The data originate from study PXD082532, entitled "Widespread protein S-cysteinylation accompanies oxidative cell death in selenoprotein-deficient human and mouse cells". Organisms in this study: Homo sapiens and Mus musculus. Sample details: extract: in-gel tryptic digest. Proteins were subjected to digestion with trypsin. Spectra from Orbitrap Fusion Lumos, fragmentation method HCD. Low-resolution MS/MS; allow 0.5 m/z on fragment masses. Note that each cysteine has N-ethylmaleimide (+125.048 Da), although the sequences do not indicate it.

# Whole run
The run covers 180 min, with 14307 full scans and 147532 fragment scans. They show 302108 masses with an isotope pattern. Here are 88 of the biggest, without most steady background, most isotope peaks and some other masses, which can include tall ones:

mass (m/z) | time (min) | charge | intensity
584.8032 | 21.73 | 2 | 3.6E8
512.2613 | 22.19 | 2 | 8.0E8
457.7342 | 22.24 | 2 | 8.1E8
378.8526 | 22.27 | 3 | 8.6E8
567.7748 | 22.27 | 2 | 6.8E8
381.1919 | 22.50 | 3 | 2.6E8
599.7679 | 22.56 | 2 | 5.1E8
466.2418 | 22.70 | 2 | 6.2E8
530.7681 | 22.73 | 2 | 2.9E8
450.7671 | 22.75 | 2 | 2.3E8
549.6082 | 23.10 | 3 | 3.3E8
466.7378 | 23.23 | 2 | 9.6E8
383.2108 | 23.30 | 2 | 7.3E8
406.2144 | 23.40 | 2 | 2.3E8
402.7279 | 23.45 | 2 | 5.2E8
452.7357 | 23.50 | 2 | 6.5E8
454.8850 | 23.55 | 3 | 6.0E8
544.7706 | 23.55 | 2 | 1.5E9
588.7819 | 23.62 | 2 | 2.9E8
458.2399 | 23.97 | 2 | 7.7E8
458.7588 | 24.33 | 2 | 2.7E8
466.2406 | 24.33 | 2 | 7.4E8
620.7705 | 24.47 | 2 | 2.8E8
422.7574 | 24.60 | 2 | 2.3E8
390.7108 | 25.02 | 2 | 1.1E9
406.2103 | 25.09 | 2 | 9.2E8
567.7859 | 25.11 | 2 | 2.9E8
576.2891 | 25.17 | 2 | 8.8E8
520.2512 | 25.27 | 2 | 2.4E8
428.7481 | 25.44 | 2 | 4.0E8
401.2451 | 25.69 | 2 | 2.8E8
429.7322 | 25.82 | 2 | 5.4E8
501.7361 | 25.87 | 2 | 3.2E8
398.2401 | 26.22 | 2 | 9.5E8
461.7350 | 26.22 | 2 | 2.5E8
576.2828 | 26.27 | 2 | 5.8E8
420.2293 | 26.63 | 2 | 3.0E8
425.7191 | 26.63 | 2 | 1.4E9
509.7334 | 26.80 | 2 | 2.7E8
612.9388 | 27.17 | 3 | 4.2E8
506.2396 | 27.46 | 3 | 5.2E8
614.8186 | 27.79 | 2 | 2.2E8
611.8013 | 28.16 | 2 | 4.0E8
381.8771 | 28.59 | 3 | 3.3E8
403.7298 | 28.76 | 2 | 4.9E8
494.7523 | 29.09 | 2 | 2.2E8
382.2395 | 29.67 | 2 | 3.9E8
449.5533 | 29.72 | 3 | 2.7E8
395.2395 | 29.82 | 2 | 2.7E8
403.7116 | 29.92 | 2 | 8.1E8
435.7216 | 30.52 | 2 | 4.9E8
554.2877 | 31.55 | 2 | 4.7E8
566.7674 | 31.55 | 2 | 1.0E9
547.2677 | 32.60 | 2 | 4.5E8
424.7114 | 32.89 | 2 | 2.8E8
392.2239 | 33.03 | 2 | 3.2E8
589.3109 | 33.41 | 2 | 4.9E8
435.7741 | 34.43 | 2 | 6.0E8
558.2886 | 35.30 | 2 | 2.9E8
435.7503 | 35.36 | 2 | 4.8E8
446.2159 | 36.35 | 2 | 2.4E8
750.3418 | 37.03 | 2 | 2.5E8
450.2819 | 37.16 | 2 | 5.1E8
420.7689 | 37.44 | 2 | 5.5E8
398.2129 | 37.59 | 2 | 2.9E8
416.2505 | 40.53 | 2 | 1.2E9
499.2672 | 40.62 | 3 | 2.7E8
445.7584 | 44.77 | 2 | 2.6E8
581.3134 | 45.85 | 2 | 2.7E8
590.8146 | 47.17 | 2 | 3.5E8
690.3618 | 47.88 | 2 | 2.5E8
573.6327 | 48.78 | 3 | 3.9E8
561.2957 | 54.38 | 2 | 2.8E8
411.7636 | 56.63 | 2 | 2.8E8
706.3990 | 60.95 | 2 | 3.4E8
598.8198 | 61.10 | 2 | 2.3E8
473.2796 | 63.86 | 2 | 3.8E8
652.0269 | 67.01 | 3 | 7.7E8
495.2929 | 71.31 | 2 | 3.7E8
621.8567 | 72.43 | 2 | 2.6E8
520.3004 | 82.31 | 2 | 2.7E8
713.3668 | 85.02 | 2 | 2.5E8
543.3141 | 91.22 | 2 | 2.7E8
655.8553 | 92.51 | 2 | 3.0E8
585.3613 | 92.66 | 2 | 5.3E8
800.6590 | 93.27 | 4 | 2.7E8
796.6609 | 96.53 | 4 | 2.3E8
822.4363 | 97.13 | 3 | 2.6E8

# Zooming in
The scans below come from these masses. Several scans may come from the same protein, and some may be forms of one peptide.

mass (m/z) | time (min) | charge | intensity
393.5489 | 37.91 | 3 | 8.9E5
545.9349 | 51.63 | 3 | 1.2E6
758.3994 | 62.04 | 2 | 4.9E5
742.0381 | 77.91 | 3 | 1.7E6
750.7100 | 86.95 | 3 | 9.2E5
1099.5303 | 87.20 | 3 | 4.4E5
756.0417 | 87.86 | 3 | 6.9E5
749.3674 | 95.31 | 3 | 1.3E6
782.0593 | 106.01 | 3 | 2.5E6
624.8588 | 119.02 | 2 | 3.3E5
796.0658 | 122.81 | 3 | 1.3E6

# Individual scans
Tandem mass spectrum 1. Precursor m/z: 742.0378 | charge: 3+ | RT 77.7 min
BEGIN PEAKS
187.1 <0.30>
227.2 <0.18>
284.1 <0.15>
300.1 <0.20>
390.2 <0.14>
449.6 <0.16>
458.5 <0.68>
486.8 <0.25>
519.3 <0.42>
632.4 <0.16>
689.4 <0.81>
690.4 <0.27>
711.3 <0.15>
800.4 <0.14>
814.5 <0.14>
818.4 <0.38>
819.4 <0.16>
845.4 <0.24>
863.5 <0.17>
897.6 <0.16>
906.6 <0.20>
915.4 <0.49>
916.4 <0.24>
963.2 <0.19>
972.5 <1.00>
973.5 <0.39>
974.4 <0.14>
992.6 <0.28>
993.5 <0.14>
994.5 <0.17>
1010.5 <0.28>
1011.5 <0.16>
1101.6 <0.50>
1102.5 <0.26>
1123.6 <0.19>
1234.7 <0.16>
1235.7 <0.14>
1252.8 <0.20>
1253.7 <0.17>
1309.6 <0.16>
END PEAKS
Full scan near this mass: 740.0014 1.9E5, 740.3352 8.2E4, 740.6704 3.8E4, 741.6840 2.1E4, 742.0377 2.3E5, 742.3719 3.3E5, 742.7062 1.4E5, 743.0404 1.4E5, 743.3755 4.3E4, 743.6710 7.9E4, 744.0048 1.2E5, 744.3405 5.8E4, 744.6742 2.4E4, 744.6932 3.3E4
Explained peaks: y3 +NTR 390.2 | y4 +E 519.3 | y5 +I 632.4 | y6 +G 689.4 | y7 +E 818.4 | y8 +P 915.4 | y8++ 458.5 | y9 +G 972.5 | y9++ 486.8 | y10 +E 1101.6 | y16++ 906.6 | y17++ +L 963.2 | b2 +EG 187.1 | b3 +I 300.1 | b8 863.5 | b9 +F 1010.5 | b10 +L 1123.6 | b11 +E 1252.8 | b12 +G 1309.6 | y7-H2O 800.4 | y16-H2O++ 897.6 | b8-H2O 845.4 | b9-H2O 992.6 | y6 isotope 690.4 | y7 isotope 819.4 | y8 isotope 916.4 | y9 isotope 973.5 | b9 isotope 1011.5 | y10 isotope 1102.5 | b11 isotope 1253.7
Interpretation: EGILGQHQFLEGPEGIENTR
Estimated confidence: near certain

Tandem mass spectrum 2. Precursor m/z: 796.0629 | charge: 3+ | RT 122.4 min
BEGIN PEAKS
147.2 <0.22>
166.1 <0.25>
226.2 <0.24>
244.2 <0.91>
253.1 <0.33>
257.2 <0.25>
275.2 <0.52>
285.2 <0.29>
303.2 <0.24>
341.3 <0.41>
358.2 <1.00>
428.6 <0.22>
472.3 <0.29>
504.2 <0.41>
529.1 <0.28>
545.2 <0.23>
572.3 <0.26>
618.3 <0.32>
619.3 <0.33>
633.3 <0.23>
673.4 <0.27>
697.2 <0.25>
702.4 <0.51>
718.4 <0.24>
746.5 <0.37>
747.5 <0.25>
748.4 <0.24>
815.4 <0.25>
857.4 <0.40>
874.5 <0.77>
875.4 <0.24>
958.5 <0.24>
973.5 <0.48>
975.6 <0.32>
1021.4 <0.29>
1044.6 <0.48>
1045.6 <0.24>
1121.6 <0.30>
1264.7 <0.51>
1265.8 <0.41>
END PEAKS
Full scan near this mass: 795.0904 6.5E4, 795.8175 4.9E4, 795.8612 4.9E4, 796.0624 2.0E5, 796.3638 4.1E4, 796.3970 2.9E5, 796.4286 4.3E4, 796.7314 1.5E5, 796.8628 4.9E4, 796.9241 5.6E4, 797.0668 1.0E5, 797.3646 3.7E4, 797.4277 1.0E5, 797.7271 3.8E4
Explained peaks: y1 +K 147.2 | y2 +P 244.2 | y3 +N 358.2 | y5 +FI 618.3 | y6 +Q 746.5 | y7 +Q 874.5 | y8 +V 973.5 | y9 +A 1044.6 | y11 +GY 1264.7 | y11++ 633.3 | b2 +[Acetyl]-IF 303.2 | b7 718.4 | b9 +EQ 975.6 | y2-H2O 226.2 | y3-NH3 341.3 | b2-H2O 285.2 | a2 275.2 | b17++ or b9-NH3 958.5 | y7 isotope 875.4 | y9 isotope 1045.6 | y11 isotope 1265.8
Interpretation: [Acetyl]-IFSGPSSEQFGYAVQQFINPK
Estimated confidence: likely

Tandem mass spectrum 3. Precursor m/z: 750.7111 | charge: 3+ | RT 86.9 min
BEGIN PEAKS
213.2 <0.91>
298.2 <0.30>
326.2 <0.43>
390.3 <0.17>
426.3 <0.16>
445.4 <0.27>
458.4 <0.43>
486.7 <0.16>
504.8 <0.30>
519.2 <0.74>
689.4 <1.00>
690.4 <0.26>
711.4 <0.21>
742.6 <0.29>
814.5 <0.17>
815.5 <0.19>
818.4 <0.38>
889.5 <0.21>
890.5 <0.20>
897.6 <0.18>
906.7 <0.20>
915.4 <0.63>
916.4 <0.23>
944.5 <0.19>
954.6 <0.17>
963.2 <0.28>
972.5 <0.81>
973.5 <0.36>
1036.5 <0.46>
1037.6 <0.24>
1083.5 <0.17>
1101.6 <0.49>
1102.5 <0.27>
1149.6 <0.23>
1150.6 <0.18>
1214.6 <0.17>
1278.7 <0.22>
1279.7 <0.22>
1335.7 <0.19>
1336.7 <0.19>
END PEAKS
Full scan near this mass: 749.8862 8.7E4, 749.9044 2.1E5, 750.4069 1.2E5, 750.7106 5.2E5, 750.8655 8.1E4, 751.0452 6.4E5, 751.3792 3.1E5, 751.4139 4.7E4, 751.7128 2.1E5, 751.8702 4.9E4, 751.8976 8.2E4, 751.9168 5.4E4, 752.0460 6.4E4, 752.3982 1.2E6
Relative to scan 1, the neutral mass is about 26.02 Da heavier. The peaks in common include that scan's y7, y8, y8++, y9, y9++, y10, y16++ and y17++. Shifted by that mass: that scan's b2 to 213.2, b3 to 326.2, b8 to 889.5, b9 to 1036.5, b10 to 1149.6.
Explained peaks: y3 +NTR 390.3 | y4 +E 519.2 | y6 +GI 689.4 | y7 +E 818.4 | y8 +P 915.4 | y8++ 458.4 | y9 +G 972.5 | y9++ 486.7 | y10 +E 1101.6 | y11 +L 1214.6 | y16++ 906.7 | y17++ +L 963.2 | b2 +[Delta:H(2)C(2)]-EG 213.2 | b3 +I 326.2 | b8 889.5 | b8++ 445.4 | b9 +F 1036.5 | b10 +L 1149.6 | b11 +E 1278.7 | b12 +G 1335.7 | y10-H2O 1083.5 | a3 298.2 | y16-H2O++ or y8-H2O 897.6 | y6 isotope 690.4 | y8 isotope 916.4 | y9 isotope 973.5 | b9 isotope 1037.6 | y10 isotope 1102.5 | b10 isotope 1150.6 | b11 isotope 1279.7 | b12 isotope 1336.7
Interpretation: [Delta:H(2)C(2)]-EGILGQHQFLEGPEGIENTR
Estimated confidence: very likely

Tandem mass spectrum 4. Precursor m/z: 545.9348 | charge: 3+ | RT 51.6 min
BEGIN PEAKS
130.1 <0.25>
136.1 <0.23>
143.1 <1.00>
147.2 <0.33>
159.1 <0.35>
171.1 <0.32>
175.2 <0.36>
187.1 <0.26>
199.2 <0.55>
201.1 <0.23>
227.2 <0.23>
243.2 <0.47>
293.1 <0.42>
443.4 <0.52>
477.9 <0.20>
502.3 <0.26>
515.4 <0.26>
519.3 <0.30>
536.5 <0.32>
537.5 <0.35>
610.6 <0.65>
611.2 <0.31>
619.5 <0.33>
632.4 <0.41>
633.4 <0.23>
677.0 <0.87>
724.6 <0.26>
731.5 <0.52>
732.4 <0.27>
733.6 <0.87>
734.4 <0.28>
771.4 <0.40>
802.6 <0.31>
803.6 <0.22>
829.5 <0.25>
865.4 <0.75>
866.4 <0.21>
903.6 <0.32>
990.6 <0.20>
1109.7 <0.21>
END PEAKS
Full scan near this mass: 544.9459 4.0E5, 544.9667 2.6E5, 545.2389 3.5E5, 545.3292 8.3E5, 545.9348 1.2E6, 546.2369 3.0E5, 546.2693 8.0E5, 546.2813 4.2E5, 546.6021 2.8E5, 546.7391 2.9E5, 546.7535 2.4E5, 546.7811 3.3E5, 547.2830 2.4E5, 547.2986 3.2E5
Explained peaks: y1 +R 175.2 | y3++ +IL 201.1 | y4 +N 515.4 | y8 1109.7 | y9++ +Q 619.5 | y10++ +D 677.0 | y11++ +I 733.6 | b2 +AV 171.1 | b12++ 731.5 | y11-H2O++ 724.6 | a2 143.1
Interpretation: AVIDQCNHDNILR
Estimated confidence: near certain

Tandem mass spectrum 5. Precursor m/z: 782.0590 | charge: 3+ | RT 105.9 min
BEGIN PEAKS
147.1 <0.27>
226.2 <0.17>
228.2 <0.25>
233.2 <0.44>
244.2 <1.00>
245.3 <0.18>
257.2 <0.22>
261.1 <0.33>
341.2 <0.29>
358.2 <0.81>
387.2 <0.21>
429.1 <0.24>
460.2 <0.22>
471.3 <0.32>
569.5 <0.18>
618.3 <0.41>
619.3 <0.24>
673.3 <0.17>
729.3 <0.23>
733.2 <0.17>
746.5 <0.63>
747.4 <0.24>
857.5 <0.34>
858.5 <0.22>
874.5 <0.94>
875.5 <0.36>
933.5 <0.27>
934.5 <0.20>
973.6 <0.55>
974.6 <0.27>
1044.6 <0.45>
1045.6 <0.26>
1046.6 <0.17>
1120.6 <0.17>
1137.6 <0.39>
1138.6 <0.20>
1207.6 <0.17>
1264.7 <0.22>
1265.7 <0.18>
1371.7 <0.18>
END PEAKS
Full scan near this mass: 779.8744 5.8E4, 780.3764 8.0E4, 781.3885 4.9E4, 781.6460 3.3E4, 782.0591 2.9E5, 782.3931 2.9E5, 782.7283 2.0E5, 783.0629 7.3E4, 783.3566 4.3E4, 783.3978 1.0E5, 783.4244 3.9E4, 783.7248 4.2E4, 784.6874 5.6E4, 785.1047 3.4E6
Explained peaks: y1 +K 147.1 | y2 +P 244.2 | y3 +N 358.2 | y4 +I 471.3 | y5 +F 618.3 | y6 +Q 746.5 | y7 +Q 874.5 | y8 +V 973.6 | y9 +A 1044.6 | y10 +Y 1207.6 | y11 +G 1264.7 | b2 +IF 261.1 | b9 933.5 | b11 +FG 1137.6 | b11++ 569.5 | b13 +YA 1371.7 | y2-H2O 226.2 | y3-NH3 341.2 | y7-NH3 857.5 | b4-H2O 387.2 | b11-NH3 1120.6 | a2 233.2 | y6 isotope 747.4 | y7-NH3 isotope 858.5 | y7 isotope 875.5 | b9 isotope 934.5 | y8 isotope 974.6 | y9 isotope 1045.6 | b11 isotope 1138.6 | y11 isotope 1265.7
Interpretation: IFSGPSSEQFGYAVQQFINPK
Estimated confidence: near certain

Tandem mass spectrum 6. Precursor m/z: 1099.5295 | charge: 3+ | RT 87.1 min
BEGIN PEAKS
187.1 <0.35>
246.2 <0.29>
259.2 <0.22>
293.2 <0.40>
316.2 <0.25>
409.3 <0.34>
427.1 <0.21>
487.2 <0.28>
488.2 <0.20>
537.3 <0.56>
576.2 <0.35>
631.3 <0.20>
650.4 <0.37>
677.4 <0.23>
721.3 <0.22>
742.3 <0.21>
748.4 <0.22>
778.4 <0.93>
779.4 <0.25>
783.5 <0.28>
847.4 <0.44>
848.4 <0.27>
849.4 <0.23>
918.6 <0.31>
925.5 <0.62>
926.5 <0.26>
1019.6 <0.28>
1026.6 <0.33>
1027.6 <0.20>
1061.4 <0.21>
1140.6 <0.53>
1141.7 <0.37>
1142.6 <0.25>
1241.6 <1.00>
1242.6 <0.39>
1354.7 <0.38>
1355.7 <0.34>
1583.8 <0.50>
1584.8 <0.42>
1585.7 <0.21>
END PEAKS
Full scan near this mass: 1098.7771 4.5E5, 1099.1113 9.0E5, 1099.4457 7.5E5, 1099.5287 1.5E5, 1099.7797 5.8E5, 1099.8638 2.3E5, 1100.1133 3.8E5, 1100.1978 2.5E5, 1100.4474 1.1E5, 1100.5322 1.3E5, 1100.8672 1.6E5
Explained peaks: y2 +AR 246.2 | y3 +Y 409.3 | y4 +Q 537.3 | y5 +I 650.4 | y6 +A 721.3 | y7 +G 778.4 | y8 +F 925.5 | y9 +T 1026.6 | y10 +N 1140.6 | y11 +T 1241.6 | y12 +L 1354.7 | y15 +GGD 1583.8 | b6 748.4 | b7 +V 847.4 | b8 +A 918.6 | y15-H2O++ 783.5 | b9 or b19-H2O++ 1019.6 | y7 isotope 779.4 | b7 isotope 848.4 | y8 isotope 926.5 | y9 isotope 1027.6 | y10 isotope 1141.7 | y11 isotope 1242.6 | y12 isotope 1355.7 | y15 isotope 1584.8
Interpretation: TKEEM[Oxidation]IVATSQTSQYGGDLTNTFGAIQYAR
Estimated confidence: near certain

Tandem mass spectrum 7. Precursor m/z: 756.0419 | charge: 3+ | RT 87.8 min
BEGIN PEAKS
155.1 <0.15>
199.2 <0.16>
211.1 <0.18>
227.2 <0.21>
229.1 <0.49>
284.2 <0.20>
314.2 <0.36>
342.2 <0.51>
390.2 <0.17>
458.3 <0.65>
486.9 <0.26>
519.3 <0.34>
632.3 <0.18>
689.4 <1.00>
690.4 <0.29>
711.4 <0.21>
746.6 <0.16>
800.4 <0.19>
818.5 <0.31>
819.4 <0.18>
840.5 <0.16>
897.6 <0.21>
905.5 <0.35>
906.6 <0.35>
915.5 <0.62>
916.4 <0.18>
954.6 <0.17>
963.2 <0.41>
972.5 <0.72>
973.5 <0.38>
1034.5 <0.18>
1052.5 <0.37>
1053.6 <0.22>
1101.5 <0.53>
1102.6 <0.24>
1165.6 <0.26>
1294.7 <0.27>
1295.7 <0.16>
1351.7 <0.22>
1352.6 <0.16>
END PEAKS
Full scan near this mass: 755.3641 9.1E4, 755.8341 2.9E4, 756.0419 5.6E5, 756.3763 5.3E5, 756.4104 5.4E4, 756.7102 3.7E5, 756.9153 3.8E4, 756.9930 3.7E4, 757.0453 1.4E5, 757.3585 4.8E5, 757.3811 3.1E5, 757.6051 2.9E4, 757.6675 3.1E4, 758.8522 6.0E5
Relative to scan 1, the neutral mass is about 42.01 Da heavier. Recurring here: scan 1's y7, y8, y8++, y9, y9++, y10, y16++ and y17++. Shifted by that mass: scan 1's b2 to 229.1, b3 to 342.2, b8 to 905.5, b9 to 1052.5, b10 to 1165.6.
Explained peaks: y3 +NTR 390.2 | y4 +E 519.3 | y5 +I 632.3 | y6 +G 689.4 | y7 +E 818.5 | y8 +P 915.5 | y8++ 458.3 | y9 +G 972.5 | y9++ 486.9 | y10 +E 1101.5 | y16++ 906.6 | y17++ +L 963.2 | b2 +[Acetyl]-EG 229.1 | b3 +I 342.2 | b8 905.5 | b9 +F 1052.5 | b10 +L 1165.6 | b11 +E 1294.7 | b12 +G 1351.7 | y7-H2O 800.4 | b2-H2O 211.1 | b9-H2O 1034.5 | a3 314.2 | y16-H2O++ or y8-H2O 897.6 | y6 isotope 690.4 | y7 isotope 819.4 | y8 isotope 916.4 | y9 isotope 973.5 | b9 isotope 1053.6 | y10 isotope 1102.6 | b11 isotope 1295.7 | b12 isotope 1352.6
Interpretation: [Acetyl]-EGILGQHQFLEGPEGIENTR
Estimated confidence: likely

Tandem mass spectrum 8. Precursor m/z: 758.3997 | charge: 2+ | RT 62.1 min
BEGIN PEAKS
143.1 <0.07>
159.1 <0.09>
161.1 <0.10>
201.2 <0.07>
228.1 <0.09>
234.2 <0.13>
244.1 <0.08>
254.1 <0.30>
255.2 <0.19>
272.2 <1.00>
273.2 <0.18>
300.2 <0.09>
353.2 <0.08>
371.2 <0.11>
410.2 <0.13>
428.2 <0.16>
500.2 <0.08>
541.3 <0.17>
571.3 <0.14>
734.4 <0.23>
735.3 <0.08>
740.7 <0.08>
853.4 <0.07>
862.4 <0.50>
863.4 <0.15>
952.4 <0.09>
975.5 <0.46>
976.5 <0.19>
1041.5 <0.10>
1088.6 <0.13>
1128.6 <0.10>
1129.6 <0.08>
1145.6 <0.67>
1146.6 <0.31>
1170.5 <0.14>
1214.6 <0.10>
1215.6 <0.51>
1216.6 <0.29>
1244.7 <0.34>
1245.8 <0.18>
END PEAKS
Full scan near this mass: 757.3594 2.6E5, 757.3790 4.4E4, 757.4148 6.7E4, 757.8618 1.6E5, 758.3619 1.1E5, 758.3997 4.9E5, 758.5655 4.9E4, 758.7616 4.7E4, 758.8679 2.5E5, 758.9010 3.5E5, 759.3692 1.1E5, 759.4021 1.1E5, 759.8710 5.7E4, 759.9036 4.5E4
Explained peaks: y4 500.2 | y5 +A 571.3 | y6 +Y 734.4 | y7 +Q 862.4 | y8 +I 975.5 | y9 +L 1088.6 | y10 +G 1145.6 | y11 +V 1244.7 | b3 +[Acetyl]-TQV 371.2 | b4 +G 428.2 | b5 +L 541.3 | y10-NH3 1128.6 | b3-H2O 353.2 | b4-H2O 410.2 | a2 244.1 | b2-H2O or y2-H2O 254.1 | y2 or b2 272.2 | y6 isotope 735.3 | y7 isotope 863.4 | y8 isotope 976.5 | y10-NH3 isotope 1129.6 | y10 isotope 1146.6 | y11 isotope 1245.8
Interpretation: [Acetyl]-TQVGLIQYANNPR
Estimated confidence: likely

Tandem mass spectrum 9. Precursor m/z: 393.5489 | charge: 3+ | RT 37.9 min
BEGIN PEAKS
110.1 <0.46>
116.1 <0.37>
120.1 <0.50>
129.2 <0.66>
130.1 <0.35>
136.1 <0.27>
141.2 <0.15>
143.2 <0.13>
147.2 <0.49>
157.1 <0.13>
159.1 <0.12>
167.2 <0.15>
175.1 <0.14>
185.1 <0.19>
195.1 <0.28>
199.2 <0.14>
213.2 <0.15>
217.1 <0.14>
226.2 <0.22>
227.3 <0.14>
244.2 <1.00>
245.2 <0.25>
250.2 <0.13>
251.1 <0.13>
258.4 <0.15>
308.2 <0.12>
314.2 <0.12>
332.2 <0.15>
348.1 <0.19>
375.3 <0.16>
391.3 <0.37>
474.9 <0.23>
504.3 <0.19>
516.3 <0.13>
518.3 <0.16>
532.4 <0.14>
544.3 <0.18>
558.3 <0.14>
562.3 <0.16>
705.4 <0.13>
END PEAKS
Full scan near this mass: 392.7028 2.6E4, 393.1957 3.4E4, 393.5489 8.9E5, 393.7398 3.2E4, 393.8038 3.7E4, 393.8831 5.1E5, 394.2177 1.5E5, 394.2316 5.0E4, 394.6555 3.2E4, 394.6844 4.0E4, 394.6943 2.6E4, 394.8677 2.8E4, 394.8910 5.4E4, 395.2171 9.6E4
Explained peaks: y1 +K 147.2 | y2 +P 244.2 | y3 +F 391.3 | y4 +I 504.3 | y8++ 474.9 | y9++ +S 518.3 | b5 562.3 | y1-H2O 129.2 | b5-H2O 544.3 | a1 116.1 | b2-H2O or b4++ 213.2 | y2-H2O or b6+++ 226.2 | imm H 110.1 | imm F 120.1
Interpretation: [Acetyl]-TSHGHLIFPK
Estimated confidence: very likely

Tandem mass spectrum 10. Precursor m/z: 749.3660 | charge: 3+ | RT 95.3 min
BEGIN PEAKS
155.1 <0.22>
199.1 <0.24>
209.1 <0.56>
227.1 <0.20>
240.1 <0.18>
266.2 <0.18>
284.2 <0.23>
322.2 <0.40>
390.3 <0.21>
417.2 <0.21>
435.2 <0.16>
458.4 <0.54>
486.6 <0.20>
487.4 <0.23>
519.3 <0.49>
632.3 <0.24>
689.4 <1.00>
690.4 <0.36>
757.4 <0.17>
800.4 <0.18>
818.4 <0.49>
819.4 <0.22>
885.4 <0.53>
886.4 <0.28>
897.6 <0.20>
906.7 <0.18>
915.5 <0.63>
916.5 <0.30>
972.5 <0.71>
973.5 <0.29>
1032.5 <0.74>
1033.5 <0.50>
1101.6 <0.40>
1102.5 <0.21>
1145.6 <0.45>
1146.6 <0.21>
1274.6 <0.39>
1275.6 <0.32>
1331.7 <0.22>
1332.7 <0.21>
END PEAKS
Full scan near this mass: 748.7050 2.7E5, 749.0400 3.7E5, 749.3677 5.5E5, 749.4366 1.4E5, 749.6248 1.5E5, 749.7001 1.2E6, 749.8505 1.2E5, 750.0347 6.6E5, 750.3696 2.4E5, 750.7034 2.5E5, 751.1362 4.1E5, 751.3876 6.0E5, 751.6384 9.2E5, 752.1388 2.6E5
Compared with scan 1, this peptide measures about 21.98 Da heavier. The peaks in common include that scan's y6, y7, y8, y8++, y9, y9++, y10 and y16++. Moved by the same mass: scan 1's b2 to 209.1, b3 to 322.2, b8 to 885.4, b9 to 1032.5, b10 to 1145.6.
Explained peaks: y3 +NTR 390.3 | y4 +E 519.3 | y5 +I 632.3 | y6 +G 689.4 | y7 +E 818.4 | y8 +P 915.5 | y8++ 458.4 | y9 +G 972.5 | y9++ 486.6 | y10 +E 1101.6 | y16++ 906.7 | b2 +E[Cation:Na]G 209.1 | b3 +I 322.2 | b4 +L 435.2 | b7 +GQH 757.4 | b8 +Q 885.4 | b9 +F 1032.5 | b10 +L 1145.6 | b11 +E 1274.6 | b12 +G 1331.7 | y7-H2O 800.4 | y16-H2O++ 897.6 | b4-H2O 417.2 | y6 isotope 690.4 | y7 isotope 819.4 | b8 isotope 886.4 | y8 isotope 916.5 | y9 isotope 973.5 | b9 isotope 1033.5 | y10 isotope 1102.5 | b10 isotope 1146.6 | b11 isotope 1275.6 | b12 isotope 1332.7
Interpretation: EGILGQHQFLEGPEGIENTR with a sodium ion in place of a proton (+21.982 Da); the site is not settled
Estimated confidence: very likely

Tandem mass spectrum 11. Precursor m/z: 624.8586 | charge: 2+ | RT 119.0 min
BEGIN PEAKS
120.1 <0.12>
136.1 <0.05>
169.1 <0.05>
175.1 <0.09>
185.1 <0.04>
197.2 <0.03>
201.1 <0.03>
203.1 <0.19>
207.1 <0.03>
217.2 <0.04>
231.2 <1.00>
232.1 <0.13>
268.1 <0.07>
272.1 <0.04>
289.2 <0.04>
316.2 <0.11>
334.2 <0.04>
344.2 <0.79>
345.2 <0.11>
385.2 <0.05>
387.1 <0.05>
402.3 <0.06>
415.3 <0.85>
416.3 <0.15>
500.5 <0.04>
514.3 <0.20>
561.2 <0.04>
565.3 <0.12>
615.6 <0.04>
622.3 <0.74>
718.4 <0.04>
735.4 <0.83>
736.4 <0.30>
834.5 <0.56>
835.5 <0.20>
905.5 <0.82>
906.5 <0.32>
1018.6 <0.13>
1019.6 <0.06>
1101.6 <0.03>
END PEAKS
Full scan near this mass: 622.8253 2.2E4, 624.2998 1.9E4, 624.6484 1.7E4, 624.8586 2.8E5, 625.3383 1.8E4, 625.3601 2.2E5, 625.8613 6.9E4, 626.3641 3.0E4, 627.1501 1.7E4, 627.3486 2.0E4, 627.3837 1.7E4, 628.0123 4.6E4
Explained peaks: y1 +R 175.1 | y2 +N 289.2 | y3 +L 402.3 | y4 +Y 565.3 | y5 +G 622.3 | y6 +L 735.4 | y7 +V 834.5 | y8 +A 905.5 | y9 +I 1018.6 | b2 +[Delta:H(2)C(2)]-FG 231.2 | b3 +I 344.2 | b4 +A 415.3 | b5 +V 514.3 | y2-NH3 272.1 | y3-NH3 385.2 | y6-NH3 718.4 | a2 203.1 | a3 316.2 | a4 387.1 | imm F 120.1 | imm Y 136.1 | b4 isotope 416.3 | y6 isotope 736.4 | y7 isotope 835.5 | y8 isotope 906.5 | y9 isotope 1019.6
Interpretation: [Delta:H(2)C(2)]-FGIAVLGYLNR
Estimated confidence: very likely

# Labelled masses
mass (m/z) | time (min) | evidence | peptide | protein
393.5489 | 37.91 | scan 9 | [Acetyl]-TSHGHLIFPK | ITGA2
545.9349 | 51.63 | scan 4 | AVIDQCNHDNILR | ITGA2
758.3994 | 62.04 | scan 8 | [Acetyl]-TQVGLIQYANNPR (uncertain) | ITGA2, if the peptide is right
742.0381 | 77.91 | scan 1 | EGILGQHQFLEGPEGIENTR | ITGA2
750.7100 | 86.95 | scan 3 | [Delta:H(2)C(2)]-EGILGQHQFLEGPEGIENTR | ITGA2
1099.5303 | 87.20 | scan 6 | TKEEM[Oxidation]IVATSQTSQYGGDLTNTFGAIQYAR | ITGA2
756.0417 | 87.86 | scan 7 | [Acetyl]-EGILGQHQFLEGPEGIENTR (uncertain) | ITGA2, if the peptide is right
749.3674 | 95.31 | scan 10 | EGILGQHQFLEGPEGIENTR with a sodium ion in place of a proton (+21.982 Da); the site is not settled | ITGA2
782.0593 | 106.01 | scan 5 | IFSGPSSEQFGYAVQQFINPK | ITGA2
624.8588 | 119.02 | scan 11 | [Delta:H(2)C(2)]-FGIAVLGYLNR | ITGA2
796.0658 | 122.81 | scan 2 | [Acetyl]-IFSGPSSEQFGYAVQQFINPK (uncertain) | ITGA2, if the peptide is right

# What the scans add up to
- Scans 1, 3, 4, 5, 6, 9, 10 and 11: 6 peptides of Integrin alpha-2 (ITGA2, P17301, Homo sapiens). These scans cover residues 39-59, 231-260, 294-317, 412-421 and 534-553 of its 1181 residues. Scans 2, 7 and 8 may belong here too.